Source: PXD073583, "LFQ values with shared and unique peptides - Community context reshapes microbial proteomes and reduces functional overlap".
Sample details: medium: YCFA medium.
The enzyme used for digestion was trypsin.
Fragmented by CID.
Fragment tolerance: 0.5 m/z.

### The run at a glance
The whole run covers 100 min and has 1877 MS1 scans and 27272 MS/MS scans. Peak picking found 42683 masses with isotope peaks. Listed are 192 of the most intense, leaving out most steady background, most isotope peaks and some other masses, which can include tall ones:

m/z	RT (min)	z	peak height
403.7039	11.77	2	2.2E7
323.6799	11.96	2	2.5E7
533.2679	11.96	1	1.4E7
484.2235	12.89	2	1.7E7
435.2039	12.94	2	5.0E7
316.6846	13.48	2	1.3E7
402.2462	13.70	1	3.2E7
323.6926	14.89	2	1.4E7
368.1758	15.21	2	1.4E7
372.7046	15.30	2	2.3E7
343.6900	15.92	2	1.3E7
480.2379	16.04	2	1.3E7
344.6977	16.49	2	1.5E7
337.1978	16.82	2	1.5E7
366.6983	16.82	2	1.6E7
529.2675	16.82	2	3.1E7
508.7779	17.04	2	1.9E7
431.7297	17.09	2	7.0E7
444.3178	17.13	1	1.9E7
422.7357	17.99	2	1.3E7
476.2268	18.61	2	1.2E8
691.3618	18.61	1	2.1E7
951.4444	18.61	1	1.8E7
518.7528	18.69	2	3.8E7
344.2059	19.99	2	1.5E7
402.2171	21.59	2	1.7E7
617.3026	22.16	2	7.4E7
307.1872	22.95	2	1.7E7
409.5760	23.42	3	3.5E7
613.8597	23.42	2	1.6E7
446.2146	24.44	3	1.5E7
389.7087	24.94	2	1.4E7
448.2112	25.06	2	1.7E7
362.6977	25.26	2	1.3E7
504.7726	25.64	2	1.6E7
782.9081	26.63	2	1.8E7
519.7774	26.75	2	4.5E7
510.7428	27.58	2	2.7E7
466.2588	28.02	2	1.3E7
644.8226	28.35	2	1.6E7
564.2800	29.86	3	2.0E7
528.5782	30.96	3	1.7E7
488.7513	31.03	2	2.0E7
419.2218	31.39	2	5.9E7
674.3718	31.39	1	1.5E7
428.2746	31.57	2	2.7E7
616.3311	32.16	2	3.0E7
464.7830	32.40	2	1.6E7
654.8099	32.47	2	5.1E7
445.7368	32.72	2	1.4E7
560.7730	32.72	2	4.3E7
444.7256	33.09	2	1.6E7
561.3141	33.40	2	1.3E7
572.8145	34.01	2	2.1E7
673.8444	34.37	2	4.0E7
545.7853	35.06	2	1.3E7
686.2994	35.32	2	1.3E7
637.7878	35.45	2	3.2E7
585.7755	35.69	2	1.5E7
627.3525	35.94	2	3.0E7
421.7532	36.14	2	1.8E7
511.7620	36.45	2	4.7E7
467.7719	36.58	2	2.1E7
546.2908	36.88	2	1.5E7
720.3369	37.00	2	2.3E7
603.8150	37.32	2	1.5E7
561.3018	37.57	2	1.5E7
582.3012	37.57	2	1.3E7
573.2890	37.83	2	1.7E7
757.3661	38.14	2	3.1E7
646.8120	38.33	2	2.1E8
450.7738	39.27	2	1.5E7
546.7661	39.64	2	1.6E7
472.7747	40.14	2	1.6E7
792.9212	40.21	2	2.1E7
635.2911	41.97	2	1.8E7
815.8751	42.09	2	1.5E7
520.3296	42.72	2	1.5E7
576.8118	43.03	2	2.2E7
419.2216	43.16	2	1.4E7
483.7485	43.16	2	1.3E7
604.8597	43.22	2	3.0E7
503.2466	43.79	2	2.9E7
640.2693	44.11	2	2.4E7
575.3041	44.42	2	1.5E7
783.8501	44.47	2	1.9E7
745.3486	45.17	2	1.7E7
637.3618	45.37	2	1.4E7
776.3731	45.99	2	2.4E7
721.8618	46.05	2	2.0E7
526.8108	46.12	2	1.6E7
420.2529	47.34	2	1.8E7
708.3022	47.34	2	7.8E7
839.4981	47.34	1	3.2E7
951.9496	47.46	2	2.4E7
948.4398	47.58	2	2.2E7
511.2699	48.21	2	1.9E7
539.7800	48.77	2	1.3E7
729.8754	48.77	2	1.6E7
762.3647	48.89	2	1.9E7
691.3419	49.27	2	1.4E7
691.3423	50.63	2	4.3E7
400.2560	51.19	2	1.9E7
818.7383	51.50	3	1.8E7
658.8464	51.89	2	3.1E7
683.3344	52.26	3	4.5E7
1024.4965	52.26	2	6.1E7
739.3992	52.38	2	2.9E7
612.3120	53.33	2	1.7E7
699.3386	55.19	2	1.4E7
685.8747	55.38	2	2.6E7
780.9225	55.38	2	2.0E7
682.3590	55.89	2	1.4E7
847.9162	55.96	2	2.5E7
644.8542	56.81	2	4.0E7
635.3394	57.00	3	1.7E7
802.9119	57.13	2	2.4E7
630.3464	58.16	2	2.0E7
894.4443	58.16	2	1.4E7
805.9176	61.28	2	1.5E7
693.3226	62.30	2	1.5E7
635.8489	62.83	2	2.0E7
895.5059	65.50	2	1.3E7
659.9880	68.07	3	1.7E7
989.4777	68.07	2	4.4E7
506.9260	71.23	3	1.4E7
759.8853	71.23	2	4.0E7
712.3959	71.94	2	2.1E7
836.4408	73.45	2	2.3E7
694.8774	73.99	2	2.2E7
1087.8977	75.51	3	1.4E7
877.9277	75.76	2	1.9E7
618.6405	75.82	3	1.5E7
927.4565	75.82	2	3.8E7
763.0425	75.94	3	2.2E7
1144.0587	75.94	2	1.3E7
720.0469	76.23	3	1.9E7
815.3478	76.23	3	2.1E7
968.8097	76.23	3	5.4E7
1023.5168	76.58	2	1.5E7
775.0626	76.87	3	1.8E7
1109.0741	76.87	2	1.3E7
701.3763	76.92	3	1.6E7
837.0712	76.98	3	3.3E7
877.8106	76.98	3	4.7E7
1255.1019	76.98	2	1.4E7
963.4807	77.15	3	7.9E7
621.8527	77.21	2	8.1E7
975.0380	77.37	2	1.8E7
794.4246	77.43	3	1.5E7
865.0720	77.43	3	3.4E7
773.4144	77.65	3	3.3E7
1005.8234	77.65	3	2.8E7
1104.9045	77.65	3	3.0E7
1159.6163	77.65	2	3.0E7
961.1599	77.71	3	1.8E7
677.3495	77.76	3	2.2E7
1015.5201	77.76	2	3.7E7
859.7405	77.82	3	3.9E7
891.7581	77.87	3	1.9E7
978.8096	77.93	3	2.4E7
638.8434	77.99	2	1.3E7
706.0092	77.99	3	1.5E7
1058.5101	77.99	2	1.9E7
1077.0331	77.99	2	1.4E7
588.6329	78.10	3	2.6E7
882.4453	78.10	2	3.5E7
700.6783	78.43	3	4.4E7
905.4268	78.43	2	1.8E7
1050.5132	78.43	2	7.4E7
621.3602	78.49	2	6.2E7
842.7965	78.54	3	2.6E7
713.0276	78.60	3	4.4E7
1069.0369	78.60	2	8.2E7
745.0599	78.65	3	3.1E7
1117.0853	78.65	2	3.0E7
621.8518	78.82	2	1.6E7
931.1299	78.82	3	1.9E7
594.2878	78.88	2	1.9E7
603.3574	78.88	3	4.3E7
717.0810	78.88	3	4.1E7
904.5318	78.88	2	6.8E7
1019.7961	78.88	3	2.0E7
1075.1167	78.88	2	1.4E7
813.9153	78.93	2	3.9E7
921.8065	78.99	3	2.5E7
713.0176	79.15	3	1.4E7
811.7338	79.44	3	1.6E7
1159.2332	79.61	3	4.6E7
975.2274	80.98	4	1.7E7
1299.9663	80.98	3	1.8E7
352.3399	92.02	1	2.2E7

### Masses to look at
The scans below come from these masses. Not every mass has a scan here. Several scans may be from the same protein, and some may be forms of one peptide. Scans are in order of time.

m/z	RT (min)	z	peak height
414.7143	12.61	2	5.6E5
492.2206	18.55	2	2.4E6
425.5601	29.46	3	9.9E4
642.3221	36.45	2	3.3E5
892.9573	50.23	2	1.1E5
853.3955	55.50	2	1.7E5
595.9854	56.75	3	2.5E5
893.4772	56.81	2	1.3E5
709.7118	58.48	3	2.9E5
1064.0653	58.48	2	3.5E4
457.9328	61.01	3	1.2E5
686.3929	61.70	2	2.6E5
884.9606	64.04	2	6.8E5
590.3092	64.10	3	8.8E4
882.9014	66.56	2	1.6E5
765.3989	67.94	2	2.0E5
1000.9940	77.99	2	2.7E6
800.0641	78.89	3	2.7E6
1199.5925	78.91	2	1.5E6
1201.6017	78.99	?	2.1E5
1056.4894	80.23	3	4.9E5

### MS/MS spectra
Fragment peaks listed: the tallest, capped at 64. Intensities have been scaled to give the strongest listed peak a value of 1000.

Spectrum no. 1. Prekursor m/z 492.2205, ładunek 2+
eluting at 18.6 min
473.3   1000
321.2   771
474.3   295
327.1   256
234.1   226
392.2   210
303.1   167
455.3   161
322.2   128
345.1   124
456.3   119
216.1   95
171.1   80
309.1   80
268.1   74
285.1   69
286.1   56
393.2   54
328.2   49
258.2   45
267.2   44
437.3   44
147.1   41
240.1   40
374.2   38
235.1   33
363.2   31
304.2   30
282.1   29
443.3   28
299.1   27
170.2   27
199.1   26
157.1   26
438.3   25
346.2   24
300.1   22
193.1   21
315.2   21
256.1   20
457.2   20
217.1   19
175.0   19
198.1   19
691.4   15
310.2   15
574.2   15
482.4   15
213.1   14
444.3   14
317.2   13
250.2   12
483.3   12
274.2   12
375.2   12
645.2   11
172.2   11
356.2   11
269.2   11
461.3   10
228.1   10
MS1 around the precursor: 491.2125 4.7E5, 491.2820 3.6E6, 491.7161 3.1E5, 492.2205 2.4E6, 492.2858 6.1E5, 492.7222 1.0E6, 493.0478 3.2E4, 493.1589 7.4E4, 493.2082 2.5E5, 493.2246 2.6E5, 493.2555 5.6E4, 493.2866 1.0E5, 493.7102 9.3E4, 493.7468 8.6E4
Likeliest peptide: unidentified

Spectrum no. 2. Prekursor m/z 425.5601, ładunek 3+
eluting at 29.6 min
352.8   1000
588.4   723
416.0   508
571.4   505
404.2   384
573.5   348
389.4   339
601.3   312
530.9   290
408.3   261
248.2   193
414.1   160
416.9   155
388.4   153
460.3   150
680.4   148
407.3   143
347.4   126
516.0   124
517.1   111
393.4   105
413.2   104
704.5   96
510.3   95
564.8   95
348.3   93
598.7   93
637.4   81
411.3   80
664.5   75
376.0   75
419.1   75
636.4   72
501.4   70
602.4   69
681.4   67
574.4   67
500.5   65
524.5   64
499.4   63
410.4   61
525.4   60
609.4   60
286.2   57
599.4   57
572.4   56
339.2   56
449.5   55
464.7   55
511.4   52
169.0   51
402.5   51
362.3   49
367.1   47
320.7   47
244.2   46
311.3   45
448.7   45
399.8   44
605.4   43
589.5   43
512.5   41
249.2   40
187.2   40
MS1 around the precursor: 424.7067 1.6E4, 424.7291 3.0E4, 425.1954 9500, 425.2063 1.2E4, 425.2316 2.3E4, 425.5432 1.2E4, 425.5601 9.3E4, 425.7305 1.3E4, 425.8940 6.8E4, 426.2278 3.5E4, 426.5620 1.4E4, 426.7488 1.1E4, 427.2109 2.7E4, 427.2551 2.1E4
Likeliest peptide: VDKLDPM(ox)IAEK
Posterior probability: 90%
Matched peaks:
352.8   1000 = y6(2+)
588.4   723 = y10(2+)
416.0   508 = unassigned
571.4   505 = b5
404.2   384 = unassigned
573.5   348 = unassigned
389.4   339 = unassigned
601.3   312 = unassigned
530.9   290 = y9(2+)
408.3   261 = b7(2+)
248.2   193 = unassigned
414.1   160 = unassigned
416.9   155 = unassigned
388.4   153 = unassigned
460.3   150 = y4
680.4   148 = unassigned
407.3   143 = unassigned
347.4   126 = y3
516.0   124 = unassigned
517.1   111 = unassigned
393.4   105 = unassigned
413.2   104 = unassigned
704.5   96 = y6
510.3   95 = unassigned
564.8   95 = b10(2+)
348.3   93 = unassigned
598.7   93 = unassigned
637.4   81 = unassigned
411.3   80 = unassigned
664.5   75 = unassigned
376.0   75 = unassigned
419.1   75 = unassigned
636.4   72 = unassigned
501.4   70 = unassigned
602.4   69 = unassigned
681.4   67 = unassigned
574.4   67 = unassigned
500.5   65 = b9(2+)
524.5   64 = unassigned
499.4   63 = unassigned
410.4   61 = y7(2+)
525.4   60 = unassigned
609.4   60 = unassigned
286.2   57 = unassigned
599.4   57 = unassigned
572.4   56 = b5+i
339.2   56 = unassigned
449.5   55 = unassigned
464.7   55 = unassigned
511.4   52 = unassigned
169.0   51 = unassigned
402.5   51 = unassigned
362.3   49 = unassigned
367.1   47 = unassigned
320.7   47 = unassigned
244.2   46 = unassigned
311.3   45 = unassigned
448.7   45 = unassigned
399.8   44 = unassigned
605.4   43 = unassigned
589.5   43 = unassigned
512.5   41 = unassigned
249.2   40 = unassigned
187.2   40 = a2

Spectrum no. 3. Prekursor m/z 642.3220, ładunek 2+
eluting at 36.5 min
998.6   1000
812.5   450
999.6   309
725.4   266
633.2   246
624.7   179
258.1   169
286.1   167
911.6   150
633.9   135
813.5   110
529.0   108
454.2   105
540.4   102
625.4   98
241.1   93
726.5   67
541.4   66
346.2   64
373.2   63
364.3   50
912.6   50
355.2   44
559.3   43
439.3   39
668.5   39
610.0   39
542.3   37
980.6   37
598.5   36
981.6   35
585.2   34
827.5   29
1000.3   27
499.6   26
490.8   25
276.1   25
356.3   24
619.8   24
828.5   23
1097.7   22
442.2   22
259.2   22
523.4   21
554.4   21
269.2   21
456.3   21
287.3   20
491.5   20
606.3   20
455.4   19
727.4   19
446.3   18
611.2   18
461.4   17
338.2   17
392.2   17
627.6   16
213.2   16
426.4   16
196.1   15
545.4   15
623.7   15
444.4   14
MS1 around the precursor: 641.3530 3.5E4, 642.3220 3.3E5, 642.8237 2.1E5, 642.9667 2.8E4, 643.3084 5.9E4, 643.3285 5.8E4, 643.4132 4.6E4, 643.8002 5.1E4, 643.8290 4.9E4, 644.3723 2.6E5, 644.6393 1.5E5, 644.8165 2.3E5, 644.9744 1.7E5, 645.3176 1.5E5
Likeliest peptide: WVSVSGQTYTR
Posterior probability: 99%
Matched peaks:
998.6   1000 = y9
812.5   450 = y7
999.6   309 = y9+i
725.4   266 = y6
633.2   246 = p-H2O(2+)
624.7   179 = unassigned
258.1   169 = a2 or y2-H2O
286.1   167 = b2
911.6   150 = y8
633.9   135 = unassigned
813.5   110 = y7+i
529.0   108 = unassigned
454.2   105 = b4-H2O
540.4   102 = y4
625.4   98 = unassigned
241.1   93 = unassigned
726.5   67 = unassigned
541.4   66 = unassigned
346.2   64 = unassigned
373.2   63 = b3
364.3   50 = unassigned
912.6   50 = y8+i
355.2   44 = b3-H2O
559.3   43 = b5
439.3   39 = y3
668.5   39 = y5
610.0   39 = unassigned
542.3   37 = unassigned
980.6   37 = unassigned
598.5   36 = b6-H2O
981.6   35 = unassigned
585.2   34 = unassigned
827.5   29 = b8-H2O
1000.3   27 = unassigned
499.6   26 = unassigned
490.8   25 = unassigned
276.1   25 = y2
356.3   24 = unassigned
619.8   24 = unassigned
828.5   23 = unassigned
1097.7   22 = y10
442.2   22 = unassigned
259.2   22 = unassigned
523.4   21 = unassigned
554.4   21 = unassigned
269.2   21 = b2-NH3
456.3   21 = y8(2+)
287.3   20 = unassigned
491.5   20 = unassigned
606.3   20 = unassigned
455.4   19 = b4-H2O+i
727.4   19 = unassigned
446.3   18 = unassigned
611.2   18 = unassigned
461.4   17 = unassigned
338.2   17 = unassigned
392.2   17 = unassigned
627.6   16 = unassigned
213.2   16 = unassigned
426.4   16 = unassigned
196.1   15 = unassigned
545.4   15 = unassigned
623.7   15 = unassigned
444.4   14 = unassigned

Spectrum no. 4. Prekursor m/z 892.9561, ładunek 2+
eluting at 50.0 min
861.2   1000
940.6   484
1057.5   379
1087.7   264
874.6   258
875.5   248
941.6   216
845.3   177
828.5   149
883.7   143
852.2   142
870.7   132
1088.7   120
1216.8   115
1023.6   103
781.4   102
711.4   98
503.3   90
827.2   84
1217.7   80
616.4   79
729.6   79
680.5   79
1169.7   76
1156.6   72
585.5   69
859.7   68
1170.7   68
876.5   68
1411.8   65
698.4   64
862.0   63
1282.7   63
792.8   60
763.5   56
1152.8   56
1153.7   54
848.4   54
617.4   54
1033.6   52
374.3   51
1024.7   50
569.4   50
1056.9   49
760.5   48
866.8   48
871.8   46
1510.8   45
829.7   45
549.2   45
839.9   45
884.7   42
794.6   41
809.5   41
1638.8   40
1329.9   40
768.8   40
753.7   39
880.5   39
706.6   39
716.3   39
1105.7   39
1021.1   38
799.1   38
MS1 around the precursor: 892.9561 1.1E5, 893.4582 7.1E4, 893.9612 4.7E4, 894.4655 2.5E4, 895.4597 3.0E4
Likeliest peptide: (pyro)-QKDTLEM(ox)PNLIEVQK
Posterior probability: 99%
Matched peaks:
861.2   1000 = unassigned
940.6   484 = y8
1057.5   379 = unassigned
1087.7   264 = y9
874.6   258 = unassigned
875.5   248 = unassigned
941.6   216 = y8+i
845.3   177 = b7
828.5   149 = b7-NH3 or y14-H2O(2+)
883.7   143 = unassigned
852.2   142 = unassigned
870.7   132 = unassigned
1088.7   120 = y9+i
1216.8   115 = y10
1023.6   103 = unassigned
781.4   102 = unassigned
711.4   98 = y6-H2O
503.3   90 = y4
827.2   84 = unassigned
1217.7   80 = y10+i
616.4   79 = y5
729.6   79 = y6
680.5   79 = b6-H2O
1169.7   76 = b10
1156.6   72 = unassigned
585.5   69 = unassigned
859.7   68 = unassigned
1170.7   68 = b10+i
876.5   68 = unassigned
1411.8   65 = b12
698.4   64 = b6
862.0   63 = unassigned
1282.7   63 = b11
792.8   60 = unassigned
763.5   56 = unassigned
1152.8   56 = unassigned
1153.7   54 = unassigned
848.4   54 = unassigned
617.4   54 = unassigned
1033.6   52 = unassigned
374.3   51 = y3
1024.7   50 = unassigned
569.4   50 = b5
1056.9   49 = unassigned
760.5   48 = unassigned
866.8   48 = unassigned
871.8   46 = unassigned
1510.8   45 = b13
829.7   45 = unassigned
549.2   45 = unassigned
839.9   45 = unassigned
884.7   42 = unassigned
794.6   41 = unassigned
809.5   41 = unassigned
1638.8   40 = b14
1329.9   40 = y11
768.8   40 = unassigned
753.7   39 = unassigned
880.5   39 = unassigned
706.6   39 = unassigned
716.3   39 = unassigned
1105.7   39 = unassigned
1021.1   38 = unassigned
799.1   38 = unassigned

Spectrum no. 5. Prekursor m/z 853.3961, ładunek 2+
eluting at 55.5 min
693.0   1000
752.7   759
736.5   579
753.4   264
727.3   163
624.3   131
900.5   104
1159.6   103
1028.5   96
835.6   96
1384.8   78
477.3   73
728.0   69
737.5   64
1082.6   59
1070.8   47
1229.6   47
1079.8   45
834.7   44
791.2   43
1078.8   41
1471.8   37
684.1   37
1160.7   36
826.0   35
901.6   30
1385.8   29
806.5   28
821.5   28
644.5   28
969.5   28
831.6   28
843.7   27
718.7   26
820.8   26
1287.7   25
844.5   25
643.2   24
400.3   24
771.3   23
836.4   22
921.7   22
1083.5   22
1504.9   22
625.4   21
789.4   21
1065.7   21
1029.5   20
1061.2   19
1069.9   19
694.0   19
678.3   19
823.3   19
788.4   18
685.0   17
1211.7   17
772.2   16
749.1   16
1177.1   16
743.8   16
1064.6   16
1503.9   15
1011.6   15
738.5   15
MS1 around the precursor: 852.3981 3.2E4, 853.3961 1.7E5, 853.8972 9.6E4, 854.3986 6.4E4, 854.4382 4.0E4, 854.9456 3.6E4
Likeliest peptide: YASPQMQYIFSQDK
Posterior probability: 99%
Matched peaks:
693.0   1000 = y11(2+)
752.7   759 = unassigned
736.5   579 = y12(2+)
753.4   264 = unassigned
727.3   163 = y12-H2O(2+)
624.3   131 = y5
900.5   104 = y7
1159.6   103 = y9
1028.5   96 = y8
835.6   96 = unassigned
1384.8   78 = y11
477.3   73 = y4
728.0   69 = unassigned
737.5   64 = y6
1082.6   59 = b9
1070.8   47 = unassigned
1229.6   47 = b10
1079.8   45 = unassigned
834.7   44 = unassigned
791.2   43 = unassigned
1078.8   41 = unassigned
1471.8   37 = y12
684.1   37 = unassigned
1160.7   36 = y9+i
826.0   35 = unassigned
901.6   30 = y7+i
1385.8   29 = y11+i
806.5   28 = b7
821.5   28 = unassigned
644.5   28 = y10(2+)
969.5   28 = b8
831.6   28 = unassigned
843.7   27 = unassigned
718.7   26 = unassigned
820.8   26 = unassigned
1287.7   25 = y10
844.5   25 = unassigned
643.2   24 = unassigned
400.3   24 = unassigned
771.3   23 = unassigned
836.4   22 = unassigned
921.7   22 = unassigned
1083.5   22 = b9+i
1504.9   22 = unassigned
625.4   21 = y5+i
789.4   21 = b7-NH3
1065.7   21 = b9-NH3
1029.5   20 = y8+i
1061.2   19 = unassigned
1069.9   19 = unassigned
694.0   19 = unassigned
678.3   19 = unassigned
823.3   19 = unassigned
788.4   18 = b7-H2O
685.0   17 = unassigned
1211.7   17 = b10-H2O
772.2   16 = unassigned
749.1   16 = unassigned
1177.1   16 = unassigned
743.8   16 = unassigned
1064.6   16 = unassigned
1503.9   15 = unassigned
1011.6   15 = unassigned
738.5   15 = y6+i

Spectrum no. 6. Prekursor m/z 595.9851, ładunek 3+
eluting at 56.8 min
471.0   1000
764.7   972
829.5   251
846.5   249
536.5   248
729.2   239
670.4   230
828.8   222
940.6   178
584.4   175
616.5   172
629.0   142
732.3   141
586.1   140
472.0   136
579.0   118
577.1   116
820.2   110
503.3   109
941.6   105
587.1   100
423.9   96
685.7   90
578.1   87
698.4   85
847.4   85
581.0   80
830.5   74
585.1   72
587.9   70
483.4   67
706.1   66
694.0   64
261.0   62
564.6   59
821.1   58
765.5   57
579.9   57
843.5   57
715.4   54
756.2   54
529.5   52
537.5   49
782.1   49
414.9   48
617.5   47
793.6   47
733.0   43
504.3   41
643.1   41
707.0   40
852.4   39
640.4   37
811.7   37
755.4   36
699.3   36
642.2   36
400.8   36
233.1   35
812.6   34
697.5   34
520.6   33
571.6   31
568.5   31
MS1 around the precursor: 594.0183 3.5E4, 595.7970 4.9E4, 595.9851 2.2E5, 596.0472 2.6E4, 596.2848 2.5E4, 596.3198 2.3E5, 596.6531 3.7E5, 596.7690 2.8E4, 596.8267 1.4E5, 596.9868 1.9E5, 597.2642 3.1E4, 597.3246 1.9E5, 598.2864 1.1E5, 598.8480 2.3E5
Compared with scan 4, the neutral mass is about 1.04 Da heavier. Recurring here: scan 4's y4, y5 and y8.
Likeliest peptide: QKDTLEMPNLIEVQK
Posterior probability: 99%
Matched peaks:
471.0   1000 = y8(2+)
764.7   972 = unassigned
829.5   251 = y14(2+) or b7-NH3
846.5   249 = b7
536.5   248 = y9(2+)
729.2   239 = unassigned
670.4   230 = unassigned
828.8   222 = unassigned
940.6   178 = y8
584.4   175 = unassigned
616.5   172 = y5
629.0   142 = unassigned
732.3   141 = unassigned
586.1   140 = b10(2+)
472.0   136 = unassigned
579.0   118 = unassigned
577.1   116 = b10-H2O(2+)
820.2   110 = unassigned
503.3   109 = y4
941.6   105 = y8+i
587.1   100 = unassigned
423.9   96 = b7(2+)
685.7   90 = unassigned
578.1   87 = unassigned
698.4   85 = unassigned
847.4   85 = b7+i
581.0   80 = unassigned
830.5   74 = unassigned
585.1   72 = unassigned
587.9   70 = unassigned
483.4   67 = unassigned
706.1   66 = unassigned
694.0   64 = unassigned
261.0   62 = unassigned
564.6   59 = unassigned
821.1   58 = unassigned
765.5   57 = unassigned
579.9   57 = unassigned
843.5   57 = y7
715.4   54 = b6
756.2   54 = unassigned
529.5   52 = b9(2+)
537.5   49 = unassigned
782.1   49 = unassigned
414.9   48 = unassigned
617.5   47 = y5+i
793.6   47 = unassigned
733.0   43 = unassigned
504.3   41 = y4+i
643.1   41 = unassigned
707.0   40 = unassigned
852.4   39 = unassigned
640.4   37 = unassigned
811.7   37 = unassigned
755.4   36 = unassigned
699.3   36 = unassigned
642.2   36 = unassigned
400.8   36 = unassigned
233.1   35 = unassigned
812.6   34 = unassigned
697.5   34 = b6-H2O
520.6   33 = unassigned
571.6   31 = unassigned
568.5   31 = unassigned

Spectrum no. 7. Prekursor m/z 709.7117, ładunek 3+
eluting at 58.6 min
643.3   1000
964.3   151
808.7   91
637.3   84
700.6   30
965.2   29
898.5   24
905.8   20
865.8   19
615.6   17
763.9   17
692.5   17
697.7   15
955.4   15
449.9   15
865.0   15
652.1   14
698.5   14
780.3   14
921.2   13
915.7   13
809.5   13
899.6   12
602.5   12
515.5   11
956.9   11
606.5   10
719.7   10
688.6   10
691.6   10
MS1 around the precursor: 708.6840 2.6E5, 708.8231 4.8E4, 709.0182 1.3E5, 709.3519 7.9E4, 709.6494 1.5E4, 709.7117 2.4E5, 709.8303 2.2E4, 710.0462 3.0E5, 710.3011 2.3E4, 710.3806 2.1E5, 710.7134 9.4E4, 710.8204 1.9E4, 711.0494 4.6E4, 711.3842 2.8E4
Likeliest peptide: SLPTLGFTHFQPAQPTTVGK
Posterior probability: 90%
Matched peaks:
643.3   1000 = y18(3+)
964.3   151 = y18(2+)
808.7   91 = y15(2+)
637.3   84 = y18-H2O(3+)
700.6   30 = unassigned
965.2   29 = unassigned
898.5   24 = y9
905.8   20 = unassigned
865.8   19 = unassigned
615.6   17 = unassigned
763.9   17 = unassigned
692.5   17 = unassigned
697.7   15 = unassigned
955.4   15 = unassigned
449.9   15 = unassigned
865.0   15 = unassigned
652.1   14 = unassigned
698.5   14 = unassigned
780.3   14 = unassigned
921.2   13 = unassigned
915.7   13 = unassigned
809.5   13 = unassigned
899.6   12 = y9+i
602.5   12 = unassigned
515.5   11 = unassigned
956.9   11 = unassigned
606.5   10 = unassigned
719.7   10 = unassigned
688.6   10 = unassigned
691.6   10 = unassigned

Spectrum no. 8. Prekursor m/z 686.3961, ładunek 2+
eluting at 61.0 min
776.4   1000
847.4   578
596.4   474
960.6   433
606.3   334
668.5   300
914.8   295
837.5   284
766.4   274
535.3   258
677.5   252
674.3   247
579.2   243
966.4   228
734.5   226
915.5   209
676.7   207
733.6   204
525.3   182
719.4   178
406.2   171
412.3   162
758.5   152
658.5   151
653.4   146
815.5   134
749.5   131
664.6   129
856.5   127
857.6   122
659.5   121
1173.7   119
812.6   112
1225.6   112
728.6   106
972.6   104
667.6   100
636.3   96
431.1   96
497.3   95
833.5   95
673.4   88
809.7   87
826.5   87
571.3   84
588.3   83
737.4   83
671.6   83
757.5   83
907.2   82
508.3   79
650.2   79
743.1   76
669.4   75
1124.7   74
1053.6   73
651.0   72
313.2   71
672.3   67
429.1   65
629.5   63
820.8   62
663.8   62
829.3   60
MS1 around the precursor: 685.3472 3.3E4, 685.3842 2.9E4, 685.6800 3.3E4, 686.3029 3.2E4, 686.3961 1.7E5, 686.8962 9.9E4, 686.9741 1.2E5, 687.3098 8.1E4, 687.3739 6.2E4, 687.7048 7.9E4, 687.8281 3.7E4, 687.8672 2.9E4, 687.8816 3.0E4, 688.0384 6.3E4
Likeliest peptide: VVNVLAGIAESATK
Posterior probability: 99%
Matched peaks:
776.4   1000 = y8
847.4   578 = y9
596.4   474 = b6
960.6   433 = y10
606.3   334 = y6
668.5   300 = unassigned
914.8   295 = unassigned
837.5   284 = b9
766.4   274 = b8
535.3   258 = y5
677.5   252 = p-H2O(2+)
674.3   247 = unassigned
579.2   243 = b6-NH3
966.4   228 = b10
734.5   226 = unassigned
915.5   209 = unassigned
676.7   207 = unassigned
733.6   204 = unassigned
525.3   182 = b5
719.4   178 = y7
406.2   171 = y4
412.3   162 = b4
758.5   152 = unassigned
658.5   151 = unassigned
653.4   146 = b7
815.5   134 = unassigned
749.5   131 = b8-NH3
664.6   129 = unassigned
856.5   127 = unassigned
857.6   122 = unassigned
659.5   121 = unassigned
1173.7   119 = y12
812.6   112 = unassigned
1225.6   112 = b13
728.6   106 = unassigned
972.6   104 = unassigned
667.6   100 = unassigned
636.3   96 = unassigned
431.1   96 = unassigned
497.3   95 = a5
833.5   95 = unassigned
673.4   88 = unassigned
809.7   87 = unassigned
826.5   87 = unassigned
571.3   84 = unassigned
588.3   83 = y6-H2O
737.4   83 = unassigned
671.6   83 = unassigned
757.5   83 = unassigned
907.2   82 = unassigned
508.3   79 = b5-NH3
650.2   79 = unassigned
743.1   76 = unassigned
669.4   75 = unassigned
1124.7   74 = b12
1053.6   73 = b11
651.0   72 = unassigned
313.2   71 = b3
672.3   67 = unassigned
429.1   65 = unassigned
629.5   63 = unassigned
820.8   62 = unassigned
663.8   62 = unassigned
829.3   60 = y9-H2O

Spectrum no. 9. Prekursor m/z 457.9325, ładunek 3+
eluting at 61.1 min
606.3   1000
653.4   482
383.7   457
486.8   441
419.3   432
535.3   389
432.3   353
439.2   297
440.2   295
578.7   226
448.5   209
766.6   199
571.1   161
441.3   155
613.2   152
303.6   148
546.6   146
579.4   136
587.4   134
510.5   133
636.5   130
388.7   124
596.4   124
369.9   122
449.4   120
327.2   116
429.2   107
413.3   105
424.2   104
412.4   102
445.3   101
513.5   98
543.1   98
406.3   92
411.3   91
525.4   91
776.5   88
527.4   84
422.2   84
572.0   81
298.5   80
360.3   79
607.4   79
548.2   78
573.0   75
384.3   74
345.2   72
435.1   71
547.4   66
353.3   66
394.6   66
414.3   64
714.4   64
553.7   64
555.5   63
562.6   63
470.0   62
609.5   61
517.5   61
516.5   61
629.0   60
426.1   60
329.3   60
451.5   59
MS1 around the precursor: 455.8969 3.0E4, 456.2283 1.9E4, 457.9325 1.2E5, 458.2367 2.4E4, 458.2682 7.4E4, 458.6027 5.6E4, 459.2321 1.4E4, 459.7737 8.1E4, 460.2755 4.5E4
The same neutral mass as scan 8, at another charge and at about the same time. The peaks in common include scan 8's b5, b6, b7, b8, y4, y5, y6 and y8.
Likeliest peptide: VVNVLAGIAESATK
Posterior probability: 99%
Matched peaks:
606.3   1000 = y6
653.4   482 = b7
383.7   457 = b8(2+)
486.8   441 = unassigned
419.3   432 = b9(2+)
535.3   389 = y5
432.3   353 = unassigned
439.2   297 = unassigned
440.2   295 = unassigned
578.7   226 = unassigned
448.5   209 = unassigned
766.6   199 = b8
571.1   161 = unassigned
441.3   155 = unassigned
613.2   152 = unassigned
303.6   148 = unassigned
546.6   146 = unassigned
579.4   136 = unassigned
587.4   134 = y12(2+)
510.5   133 = unassigned
636.5   130 = unassigned
388.7   124 = y8(2+)
596.4   124 = b6
369.9   122 = unassigned
449.4   120 = unassigned
327.2   116 = b7(2+)
429.2   107 = unassigned
413.3   105 = unassigned
424.2   104 = y9(2+)
412.4   102 = b4
445.3   101 = unassigned
513.5   98 = unassigned
543.1   98 = unassigned
406.3   92 = y4
411.3   91 = unassigned
525.4   91 = b5
776.5   88 = y8
527.4   84 = b11(2+)
422.2   84 = unassigned
572.0   81 = unassigned
298.5   80 = unassigned
360.3   79 = y7(2+)
607.4   79 = y6+i
548.2   78 = unassigned
573.0   75 = unassigned
384.3   74 = unassigned
345.2   72 = unassigned
435.1   71 = unassigned
547.4   66 = unassigned
353.3   66 = unassigned
394.6   66 = unassigned
414.3   64 = unassigned
714.4   64 = unassigned
553.7   64 = unassigned
555.5   63 = unassigned
562.6   63 = unassigned
470.0   62 = unassigned
609.5   61 = unassigned
517.5   61 = unassigned
516.5   61 = unassigned
629.0   60 = unassigned
426.1   60 = unassigned
329.3   60 = unassigned
451.5   59 = unassigned

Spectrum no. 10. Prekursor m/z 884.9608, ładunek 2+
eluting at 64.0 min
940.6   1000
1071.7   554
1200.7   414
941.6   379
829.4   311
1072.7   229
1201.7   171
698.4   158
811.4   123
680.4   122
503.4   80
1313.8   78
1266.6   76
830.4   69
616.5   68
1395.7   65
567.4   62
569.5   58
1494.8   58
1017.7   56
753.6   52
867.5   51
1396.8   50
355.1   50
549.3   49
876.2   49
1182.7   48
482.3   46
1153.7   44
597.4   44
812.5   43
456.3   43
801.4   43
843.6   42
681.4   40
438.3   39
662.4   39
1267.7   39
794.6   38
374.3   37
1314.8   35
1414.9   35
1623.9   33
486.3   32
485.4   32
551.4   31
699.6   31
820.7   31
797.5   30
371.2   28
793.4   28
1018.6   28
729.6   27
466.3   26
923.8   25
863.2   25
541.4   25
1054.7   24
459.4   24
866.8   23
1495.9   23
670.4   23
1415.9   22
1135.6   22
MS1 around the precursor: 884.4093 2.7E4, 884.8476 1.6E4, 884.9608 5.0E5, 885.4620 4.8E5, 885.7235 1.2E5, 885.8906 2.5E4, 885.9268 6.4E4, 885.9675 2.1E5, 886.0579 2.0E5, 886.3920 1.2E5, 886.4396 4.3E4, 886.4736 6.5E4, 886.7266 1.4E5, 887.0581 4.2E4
Relative to scan 4, the neutral mass is about 15.99 Da lighter. The peaks in common include scan 4's b5, b6, y3, y4, y5, y6 and y8. Shifted by that mass: that scan's b7 to 829.4, b10 to 1153.7, b11 to 1266.6, b12 to 1395.7, b13 to 1494.8.
Likeliest peptide: (pyro)-QKDTLEMPNLIEVQK
Posterior probability: 99%
Matched peaks:
940.6   1000 = y8
1071.7   554 = y9
1200.7   414 = y10
941.6   379 = y8+i
829.4   311 = b7
1072.7   229 = y9+i
1201.7   171 = y10+i
698.4   158 = b6
811.4   123 = b7-H2O
680.4   122 = b6-H2O
503.4   80 = y4
1313.8   78 = y11
1266.6   76 = b11
830.4   69 = b7+i
616.5   68 = y5
1395.7   65 = b12
567.4   62 = unassigned
569.5   58 = b5
1494.8   58 = b13
1017.7   56 = unassigned
753.6   52 = unassigned
867.5   51 = unassigned
1396.8   50 = unassigned
355.1   50 = b3
549.3   49 = unassigned
876.2   49 = unassigned
1182.7   48 = y10-H2O
482.3   46 = unassigned
1153.7   44 = b10
597.4   44 = unassigned
812.5   43 = unassigned
456.3   43 = b4
801.4   43 = a7
843.6   42 = y7
681.4   40 = unassigned
438.3   39 = b4-H2O
662.4   39 = unassigned
1267.7   39 = b11+i
794.6   38 = unassigned
374.3   37 = y3
1314.8   35 = y11+i
1414.9   35 = y12
1623.9   33 = unassigned
486.3   32 = y4-NH3
485.4   32 = unassigned
551.4   31 = b5-H2O
699.6   31 = b6+i
820.7   31 = unassigned
797.5   30 = unassigned
371.2   28 = unassigned
793.4   28 = unassigned
1018.6   28 = unassigned
729.6   27 = y6
466.3   26 = unassigned
923.8   25 = unassigned
863.2   25 = unassigned
541.4   25 = a5
1054.7   24 = y9-NH3
459.4   24 = unassigned
866.8   23 = unassigned
1495.9   23 = b13+i
670.4   23 = a6
1415.9   22 = y12+i
1135.6   22 = b10-H2O

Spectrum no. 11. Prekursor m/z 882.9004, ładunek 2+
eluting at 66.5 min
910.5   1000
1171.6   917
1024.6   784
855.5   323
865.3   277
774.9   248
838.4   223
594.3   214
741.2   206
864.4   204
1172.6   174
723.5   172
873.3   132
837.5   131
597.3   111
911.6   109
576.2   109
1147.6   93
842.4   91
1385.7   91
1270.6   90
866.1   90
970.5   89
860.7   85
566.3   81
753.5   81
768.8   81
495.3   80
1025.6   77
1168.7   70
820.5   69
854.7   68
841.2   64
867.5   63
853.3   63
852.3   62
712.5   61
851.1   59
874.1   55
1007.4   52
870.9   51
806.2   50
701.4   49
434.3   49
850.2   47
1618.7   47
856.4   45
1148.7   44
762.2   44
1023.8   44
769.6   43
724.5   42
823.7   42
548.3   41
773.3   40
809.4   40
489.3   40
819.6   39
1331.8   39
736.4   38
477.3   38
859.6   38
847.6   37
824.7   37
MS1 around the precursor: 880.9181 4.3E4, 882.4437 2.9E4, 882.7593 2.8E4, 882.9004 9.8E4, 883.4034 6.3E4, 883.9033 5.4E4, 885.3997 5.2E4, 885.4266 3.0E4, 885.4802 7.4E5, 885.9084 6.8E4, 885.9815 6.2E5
Likeliest peptide: SEYDVFNPTDYSSLK
Posterior probability: 99%
Matched peaks:
910.5   1000 = y8
1171.6   917 = y10
1024.6   784 = y9
855.5   323 = b7
865.3   277 = unassigned
774.9   248 = y13(2+)
838.4   223 = b7-NH3
594.3   214 = b5
741.2   206 = b6
864.4   204 = unassigned
1172.6   174 = y10+i
723.5   172 = b6-H2O
873.3   132 = unassigned
837.5   131 = b7-H2O
597.3   111 = y5
911.6   109 = y8+i
576.2   109 = b5-H2O
1147.6   93 = unassigned
842.4   91 = unassigned
1385.7   91 = y12
1270.6   90 = y11
866.1   90 = unassigned
970.5   89 = unassigned
860.7   85 = unassigned
566.3   81 = a5
753.5   81 = unassigned
768.8   81 = unassigned
495.3   80 = b4
1025.6   77 = y9+i
1168.7   70 = unassigned
820.5   69 = unassigned
854.7   68 = unassigned
841.2   64 = unassigned
867.5   63 = unassigned
853.3   63 = unassigned
852.3   62 = unassigned
712.5   61 = y6
851.1   59 = unassigned
874.1   55 = unassigned
1007.4   52 = unassigned
870.9   51 = unassigned
806.2   50 = unassigned
701.4   49 = unassigned
434.3   49 = y4
850.2   47 = unassigned
1618.7   47 = b14
856.4   45 = b7+i
1148.7   44 = unassigned
762.2   44 = unassigned
1023.8   44 = unassigned
769.6   43 = unassigned
724.5   42 = b6-H2O+i
823.7   42 = unassigned
548.3   41 = unassigned
773.3   40 = unassigned
809.4   40 = unassigned
489.3   40 = unassigned
819.6   39 = unassigned
1331.8   39 = unassigned
736.4   38 = unassigned
477.3   38 = b4-H2O
859.6   38 = unassigned
847.6   37 = unassigned
824.7   37 = unassigned

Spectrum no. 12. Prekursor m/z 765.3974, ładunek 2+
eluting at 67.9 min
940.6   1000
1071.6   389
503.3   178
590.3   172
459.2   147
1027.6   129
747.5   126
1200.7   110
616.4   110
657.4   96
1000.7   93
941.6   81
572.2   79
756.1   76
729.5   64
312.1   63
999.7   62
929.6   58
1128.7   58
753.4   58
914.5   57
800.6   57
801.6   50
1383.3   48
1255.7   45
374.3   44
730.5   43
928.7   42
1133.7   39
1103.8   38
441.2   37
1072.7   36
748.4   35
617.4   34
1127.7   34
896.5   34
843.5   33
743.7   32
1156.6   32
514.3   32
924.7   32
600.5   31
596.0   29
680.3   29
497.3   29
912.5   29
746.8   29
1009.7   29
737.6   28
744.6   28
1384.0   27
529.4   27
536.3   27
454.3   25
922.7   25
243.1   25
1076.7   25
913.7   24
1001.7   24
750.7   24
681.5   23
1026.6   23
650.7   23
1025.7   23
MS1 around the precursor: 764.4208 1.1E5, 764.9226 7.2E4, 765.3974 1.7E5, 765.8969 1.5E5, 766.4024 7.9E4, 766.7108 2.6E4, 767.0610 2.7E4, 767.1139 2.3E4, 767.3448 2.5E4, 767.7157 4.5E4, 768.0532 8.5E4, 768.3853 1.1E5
Compared with scan 6, the neutral mass is about 256.15 Da lighter. Recurring here: that scan's y4, y5, y7 and y8. Moved by the same mass: scan 6's b6 to 459.2 (b4 here), b7 to 590.3 (b5 here).
Likeliest peptide: DTLEMPNLIEVQK
Posterior probability: 99%
Matched peaks:
940.6   1000 = y8
1071.6   389 = y9
503.3   178 = y4
590.3   172 = b5
459.2   147 = b4
1027.6   129 = b9
747.5   126 = unassigned
1200.7   110 = y10
616.4   110 = y5
657.4   96 = y11(2+)
1000.7   93 = unassigned
941.6   81 = y8+i
572.2   79 = unassigned
756.1   76 = unassigned
729.5   64 = y6
312.1   63 = b3-H2O
999.7   62 = unassigned
929.6   58 = unassigned
1128.7   58 = unassigned
753.4   58 = unassigned
914.5   57 = b8
800.6   57 = unassigned
801.6   50 = unassigned
1383.3   48 = unassigned
1255.7   45 = b11
374.3   44 = y3
730.5   43 = unassigned
928.7   42 = unassigned
1133.7   39 = unassigned
1103.8   38 = unassigned
441.2   37 = b4-H2O
1072.7   36 = y9+i
748.4   35 = unassigned
617.4   34 = y5+i
1127.7   34 = unassigned
896.5   34 = b8-H2O
843.5   33 = y7
743.7   32 = unassigned
1156.6   32 = b10
514.3   32 = unassigned
924.7   32 = unassigned
600.5   31 = unassigned
596.0   29 = unassigned
680.3   29 = unassigned
497.3   29 = unassigned
912.5   29 = unassigned
746.8   29 = unassigned
1009.7   29 = unassigned
737.6   28 = unassigned
744.6   28 = unassigned
1384.0   27 = unassigned
529.4   27 = unassigned
536.3   27 = unassigned
454.3   25 = unassigned
922.7   25 = unassigned
243.1   25 = unassigned
1076.7   25 = unassigned
913.7   24 = unassigned
1001.7   24 = unassigned
750.7   24 = unassigned
681.5   23 = unassigned
1026.6   23 = unassigned
650.7   23 = unassigned
1025.7   23 = unassigned

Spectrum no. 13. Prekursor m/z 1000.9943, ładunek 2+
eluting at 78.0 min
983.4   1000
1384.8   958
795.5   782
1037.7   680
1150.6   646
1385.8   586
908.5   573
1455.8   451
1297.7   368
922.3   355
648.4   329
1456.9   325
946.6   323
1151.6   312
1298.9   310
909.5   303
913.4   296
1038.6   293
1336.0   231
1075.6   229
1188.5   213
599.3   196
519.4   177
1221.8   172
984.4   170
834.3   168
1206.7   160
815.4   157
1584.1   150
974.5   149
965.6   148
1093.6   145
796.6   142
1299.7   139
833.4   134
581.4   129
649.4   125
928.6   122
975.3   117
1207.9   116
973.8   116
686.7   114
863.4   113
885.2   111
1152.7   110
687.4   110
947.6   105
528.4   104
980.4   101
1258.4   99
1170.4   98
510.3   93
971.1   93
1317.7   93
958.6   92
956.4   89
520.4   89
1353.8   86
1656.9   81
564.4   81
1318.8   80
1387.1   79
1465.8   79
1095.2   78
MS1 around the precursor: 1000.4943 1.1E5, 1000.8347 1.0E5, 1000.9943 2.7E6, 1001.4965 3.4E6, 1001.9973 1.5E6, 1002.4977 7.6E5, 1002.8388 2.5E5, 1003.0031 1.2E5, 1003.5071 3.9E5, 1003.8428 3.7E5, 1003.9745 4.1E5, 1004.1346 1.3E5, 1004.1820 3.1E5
Likeliest peptide: GTTGTQASFLELFEGDLSK
Posterior probability: 99%
Matched peaks:
983.4   1000 = unassigned
1384.8   958 = y12
795.5   782 = y7
1037.7   680 = y9
1150.6   646 = y10
1385.8   586 = y12+i
908.5   573 = y8
1455.8   451 = y13
1297.7   368 = y11
922.3   355 = y17(2+)
648.4   329 = y6
1456.9   325 = y13+i
946.6   323 = b10-H2O
1151.6   312 = y10+i
1298.9   310 = y11+i
909.5   303 = y8+i
913.4   296 = unassigned
1038.6   293 = y9+i
1336.0   231 = unassigned
1075.6   229 = b11-H2O
1188.5   213 = unassigned
599.3   196 = b7-H2O
519.4   177 = y5
1221.8   172 = unassigned
984.4   170 = unassigned
834.3   168 = unassigned
1206.7   160 = b12
815.4   157 = unassigned
1584.1   150 = unassigned
974.5   149 = unassigned
965.6   148 = unassigned
1093.6   145 = b11
796.6   142 = y7+i
1299.7   139 = unassigned
833.4   134 = b9-H2O
581.4   129 = unassigned
649.4   125 = unassigned
928.6   122 = unassigned
975.3   117 = unassigned
1207.9   116 = b12+i
973.8   116 = unassigned
686.7   114 = unassigned
863.4   113 = unassigned
885.2   111 = unassigned
1152.7   110 = unassigned
687.4   110 = b8-NH3
947.6   105 = b10-H2O+i
528.4   104 = b6-H2O
980.4   101 = unassigned
1258.4   99 = unassigned
1170.4   98 = unassigned
510.3   93 = unassigned
971.1   93 = unassigned
1317.7   93 = unassigned
958.6   92 = unassigned
956.4   89 = unassigned
520.4   89 = unassigned
1353.8   86 = b13
1656.9   81 = unassigned
564.4   81 = unassigned
1318.8   80 = unassigned
1387.1   79 = unassigned
1465.8   79 = b14-NH3
1095.2   78 = unassigned

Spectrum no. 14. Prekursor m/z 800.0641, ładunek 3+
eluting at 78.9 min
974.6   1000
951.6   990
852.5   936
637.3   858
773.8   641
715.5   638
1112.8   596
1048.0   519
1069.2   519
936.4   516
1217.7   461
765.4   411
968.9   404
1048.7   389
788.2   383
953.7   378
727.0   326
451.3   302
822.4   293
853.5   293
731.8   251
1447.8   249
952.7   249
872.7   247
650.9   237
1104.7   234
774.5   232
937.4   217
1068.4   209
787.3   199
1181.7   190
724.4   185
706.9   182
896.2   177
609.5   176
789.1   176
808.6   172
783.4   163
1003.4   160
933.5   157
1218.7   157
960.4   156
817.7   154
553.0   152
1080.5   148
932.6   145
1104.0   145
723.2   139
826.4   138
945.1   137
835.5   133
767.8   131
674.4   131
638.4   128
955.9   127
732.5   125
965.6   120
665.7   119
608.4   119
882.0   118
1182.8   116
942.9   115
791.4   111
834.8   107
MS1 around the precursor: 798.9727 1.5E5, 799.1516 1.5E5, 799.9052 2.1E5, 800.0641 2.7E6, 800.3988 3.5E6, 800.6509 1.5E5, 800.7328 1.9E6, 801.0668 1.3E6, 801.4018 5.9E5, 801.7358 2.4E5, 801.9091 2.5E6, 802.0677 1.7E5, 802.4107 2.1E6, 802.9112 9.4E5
Likeliest peptide: YVMVDTLNPAITEVSQWFER
Posterior probability: 99%
Matched peaks:
974.6   1000 = b17(2+)
951.6   990 = y7
852.5   936 = y6
637.3   858 = y4
773.8   641 = b14(2+)
715.5   638 = b13-H2O(2+)
1112.8   596 = b19(2+)
1048.0   519 = b18(2+)
1069.2   519 = unassigned
936.4   516 = b8
1217.7   461 = b11
765.4   411 = y5
968.9   404 = unassigned
1048.7   389 = unassigned
788.2   383 = unassigned
953.7   378 = y16(2+)
727.0   326 = unassigned
451.3   302 = y3
822.4   293 = b7
853.5   293 = y6+i
731.8   251 = y12(2+)
1447.8   249 = b13
952.7   249 = y7+i
872.7   247 = b16-H2O(2+)
650.9   237 = b12-H2O(2+)
1104.7   234 = b10
774.5   232 = unassigned
937.4   217 = b8+i
1068.4   209 = y18(2+)
787.3   199 = unassigned
1181.7   190 = y9
724.4   185 = b13(2+)
706.9   182 = unassigned
896.2   177 = y15(2+)
609.5   176 = b11(2+)
789.1   176 = unassigned
808.6   172 = b15-H2O(2+)
783.4   163 = unassigned
1003.4   160 = unassigned
933.5   157 = y7-H2O
1218.7   157 = b11+i
960.4   156 = unassigned
817.7   154 = b15(2+)
553.0   152 = b10(2+)
1080.5   148 = y8
932.6   145 = unassigned
1104.0   145 = unassigned
723.2   139 = unassigned
826.4   138 = unassigned
945.1   137 = unassigned
835.5   133 = unassigned
767.8   131 = unassigned
674.4   131 = y11-H2O(2+)
638.4   128 = y4+i
955.9   127 = unassigned
732.5   125 = unassigned
965.6   120 = b17-H2O(2+)
665.7   119 = unassigned
608.4   119 = b5
882.0   118 = unassigned
1182.8   116 = y9+i
942.9   115 = unassigned
791.4   111 = unassigned
834.8   107 = unassigned

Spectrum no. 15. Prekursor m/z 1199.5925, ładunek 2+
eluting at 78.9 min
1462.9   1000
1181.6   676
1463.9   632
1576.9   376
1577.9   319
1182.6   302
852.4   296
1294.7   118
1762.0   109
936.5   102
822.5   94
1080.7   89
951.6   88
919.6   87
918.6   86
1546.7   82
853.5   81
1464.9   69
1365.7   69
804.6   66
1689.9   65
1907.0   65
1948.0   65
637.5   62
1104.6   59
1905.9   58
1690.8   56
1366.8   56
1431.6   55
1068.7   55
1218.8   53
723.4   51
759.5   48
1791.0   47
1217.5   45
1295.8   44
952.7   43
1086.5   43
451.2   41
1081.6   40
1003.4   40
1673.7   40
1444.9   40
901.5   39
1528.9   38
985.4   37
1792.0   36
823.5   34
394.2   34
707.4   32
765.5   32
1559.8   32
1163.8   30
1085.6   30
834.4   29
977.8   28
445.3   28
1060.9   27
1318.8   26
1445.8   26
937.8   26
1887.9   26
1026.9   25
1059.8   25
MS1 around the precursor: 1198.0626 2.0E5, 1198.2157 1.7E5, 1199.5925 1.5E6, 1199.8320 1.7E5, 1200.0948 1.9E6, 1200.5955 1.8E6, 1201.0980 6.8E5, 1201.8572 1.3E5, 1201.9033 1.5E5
Same neutral mass as scan 14, in a different charge state and at about the same time. Recurring here: that scan's y3, y4, y5, y6, y7, y8, y9 and y18(2+).
Likeliest peptide: YVMVDTLNPAITEVSQWFER
Posterior probability: 99%
Matched peaks:
1462.9   1000 = y12
1181.6   676 = y9
1463.9   632 = y12+i
1576.9   376 = y13
1577.9   319 = y13+i
1182.6   302 = y9+i
852.4   296 = y6
1294.7   118 = y10
1762.0   109 = b16
936.5   102 = b8
822.5   94 = b7
1080.7   89 = y8
951.6   88 = y7
919.6   87 = b8-NH3
918.6   86 = b8-H2O
1546.7   82 = unassigned
853.5   81 = y6+i
1464.9   69 = unassigned
1365.7   69 = y11
804.6   66 = b7-H2O
1689.9   65 = y14
1907.0   65 = y16+i
1948.0   65 = b17
637.5   62 = y4
1104.6   59 = b10
1905.9   58 = y16
1690.8   56 = y14+i
1366.8   56 = y11+i
1431.6   55 = unassigned
1068.7   55 = y18(2+)
1218.8   53 = unassigned
723.4   51 = unassigned
759.5   48 = unassigned
1791.0   47 = y15
1217.5   45 = unassigned
1295.8   44 = y10+i
952.7   43 = y7+i
1086.5   43 = b10-H2O
451.2   41 = y3
1081.6   40 = y8+i
1003.4   40 = unassigned
1673.7   40 = unassigned
1444.9   40 = y12-H2O
901.5   39 = unassigned
1528.9   38 = b14-H2O
985.4   37 = unassigned
1792.0   36 = y15+i
823.5   34 = b7+i
394.2   34 = b3
707.4   32 = unassigned
765.5   32 = y5
1559.8   32 = y13-NH3
1163.8   30 = y9-H2O
1085.6   30 = unassigned
834.4   29 = y6-H2O
977.8   28 = unassigned
445.3   28 = unassigned
1060.9   27 = unassigned
1318.8   26 = b12
1445.8   26 = unassigned
937.8   26 = unassigned
1887.9   26 = y16-H2O
1026.9   25 = unassigned
1059.8   25 = unassigned

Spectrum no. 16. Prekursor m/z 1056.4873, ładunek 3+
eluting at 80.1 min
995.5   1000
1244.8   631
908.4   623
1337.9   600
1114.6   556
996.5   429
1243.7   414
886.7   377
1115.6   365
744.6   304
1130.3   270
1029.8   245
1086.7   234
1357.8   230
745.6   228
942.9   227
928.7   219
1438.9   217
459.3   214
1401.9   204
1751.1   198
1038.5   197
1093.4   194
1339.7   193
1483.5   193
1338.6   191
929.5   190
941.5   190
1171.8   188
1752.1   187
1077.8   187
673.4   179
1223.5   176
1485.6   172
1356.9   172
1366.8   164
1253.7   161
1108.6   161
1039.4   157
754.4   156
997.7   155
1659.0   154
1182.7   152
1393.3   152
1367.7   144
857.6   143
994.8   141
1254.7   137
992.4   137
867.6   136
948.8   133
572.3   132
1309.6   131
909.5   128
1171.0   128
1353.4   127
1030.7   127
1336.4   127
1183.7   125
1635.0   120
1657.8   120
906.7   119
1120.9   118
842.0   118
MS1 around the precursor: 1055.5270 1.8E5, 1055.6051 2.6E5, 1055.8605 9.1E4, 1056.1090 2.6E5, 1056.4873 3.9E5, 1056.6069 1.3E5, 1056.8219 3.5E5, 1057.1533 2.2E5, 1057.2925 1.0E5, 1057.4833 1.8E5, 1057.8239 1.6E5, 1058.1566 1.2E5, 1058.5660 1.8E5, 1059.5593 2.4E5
Likeliest peptide: NSYQWFLDEGLKEAFDDISPIEDYSGK with an M+1 precursor
Posterior probability: 55%
Lower-ranked matches: N(deam)SYQWFLDEGLKEAFDDISPIEDYSGK [20%]; NSYQ(deam)WFLDEGLKEAFDDISPIEDYSGK [15%]
Matched peaks under the best match:
995.5   1000 = y9
1244.8   631 = y22(2+)
908.4   623 = y8
1337.9   600 = y23(2+)
1114.6   556 = y20(2+)
996.5   429 = y9+i
1243.7   414 = unassigned
886.7   377 = unassigned
1115.6   365 = unassigned
744.6   304 = unassigned
1130.3   270 = b19(2+)
1029.8   245 = unassigned
1086.7   234 = b18(2+)
1357.8   230 = unassigned
745.6   228 = unassigned
942.9   227 = unassigned
928.7   219 = unassigned
1438.9   217 = b24(2+)
459.3   214 = unassigned
1401.9   204 = y24(2+)
1751.1   198 = unassigned
1038.5   197 = unassigned
1093.4   194 = unassigned
1339.7   193 = y12+i
1483.5   193 = y25(2+)
1338.6   191 = y12
929.5   190 = unassigned
941.5   190 = unassigned
1171.8   188 = unassigned
1752.1   187 = unassigned
1077.8   187 = unassigned
673.4   179 = unassigned
1223.5   176 = y11 or b10-NH3
1485.6   172 = y13
1356.9   172 = unassigned
1366.8   164 = unassigned
1253.7   161 = unassigned
1108.6   161 = y10
1039.4   157 = unassigned
754.4   156 = unassigned
997.7   155 = unassigned
1659.0   154 = unassigned
1182.7   152 = unassigned
1393.3   152 = unassigned
1367.7   144 = unassigned
857.6   143 = unassigned
994.8   141 = unassigned
1254.7   137 = unassigned
992.4   137 = y18(2+)
867.6   136 = unassigned
948.8   133 = unassigned
572.3   132 = unassigned
1309.6   131 = unassigned
909.5   128 = y8+i
1171.0   128 = y21(2+)
1353.4   127 = unassigned
1030.7   127 = unassigned
1336.4   127 = unassigned
1183.7   125 = unassigned
1635.0   120 = unassigned
1657.8   120 = unassigned
906.7   119 = unassigned
1120.9   118 = unassigned
842.0   118 = unassigned

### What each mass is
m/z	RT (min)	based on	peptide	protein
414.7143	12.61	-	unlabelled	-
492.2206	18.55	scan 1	unlabelled	-
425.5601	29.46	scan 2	VDKLDPM(ox)IAEK	Adenylosuccinate lyase (A0A1M5YGV9)
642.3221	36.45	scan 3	WVSVSGQTYTR	Adenylosuccinate lyase (A0A1M5YGV9)
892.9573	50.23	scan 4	(pyro)-QKDTLEM(ox)PNLIEVQK	rpoB
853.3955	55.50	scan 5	YASPQMQYIFSQDK	Adenylosuccinate lyase (A0A1M5YGV9)
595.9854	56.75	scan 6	QKDTLEMPNLIEVQK	rpoB
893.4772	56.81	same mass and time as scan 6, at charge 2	QKDTLEMPNLIEVQK	rpoB
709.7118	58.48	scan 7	SLPTLGFTHFQPAQPTTVGK	Adenylosuccinate lyase (A0A1M5YGV9)
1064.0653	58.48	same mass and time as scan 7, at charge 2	SLPTLGFTHFQPAQPTTVGK	Adenylosuccinate lyase (A0A1M5YGV9)
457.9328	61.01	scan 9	VVNVLAGIAESATK	Adenylosuccinate lyase (A0A1M5YGV9)
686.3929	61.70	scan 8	VVNVLAGIAESATK	Adenylosuccinate lyase (A0A1M5YGV9)
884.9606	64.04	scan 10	(pyro)-QKDTLEMPNLIEVQK	rpoB
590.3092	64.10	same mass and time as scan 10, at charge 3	(pyro)-QKDTLEMPNLIEVQK	rpoB
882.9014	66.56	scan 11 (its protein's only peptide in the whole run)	SEYDVFNPTDYSSLK	Polysaccharide pyruvyl transferase (A0A1M5YME4) (rests on one peptide)
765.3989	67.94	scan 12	DTLEMPNLIEVQK	rpoB
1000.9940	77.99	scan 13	GTTGTQASFLELFEGDLSK	Adenylosuccinate lyase (A0A1M5YGV9)
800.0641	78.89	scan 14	YVMVDTLNPAITEVSQWFER	Adenylosuccinate lyase (A0A1M5YGV9)
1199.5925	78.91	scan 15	YVMVDTLNPAITEVSQWFER	Adenylosuccinate lyase (A0A1M5YGV9)
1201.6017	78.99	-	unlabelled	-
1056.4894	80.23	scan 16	NSYQWFLDEGLKEAFDDISPIEDYSGK with an M+1 precursor (modification uncertain)	rpoB

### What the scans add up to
- Scans 2, 3, 5, 7, 8, 9, 13, 14 and 15: 7 peptides of Adenylosuccinate lyase (SAMN02745229_01480, A0A1M5YGV9, Butyrivibrio fibrisolvens). These scans cover residues 14-27, 144-163, 193-222, 228-238, 244-257 and 303-322 of its 477 residues.
- Scans 4, 6, 10, 12 and 16: 3 peptides of DNA-directed RNA polymerase subunit beta (rpoB, A0A1M5ZRY5, Butyrivibrio fibrisolvens). These scans cover residues 22-63 of its 1289 residues.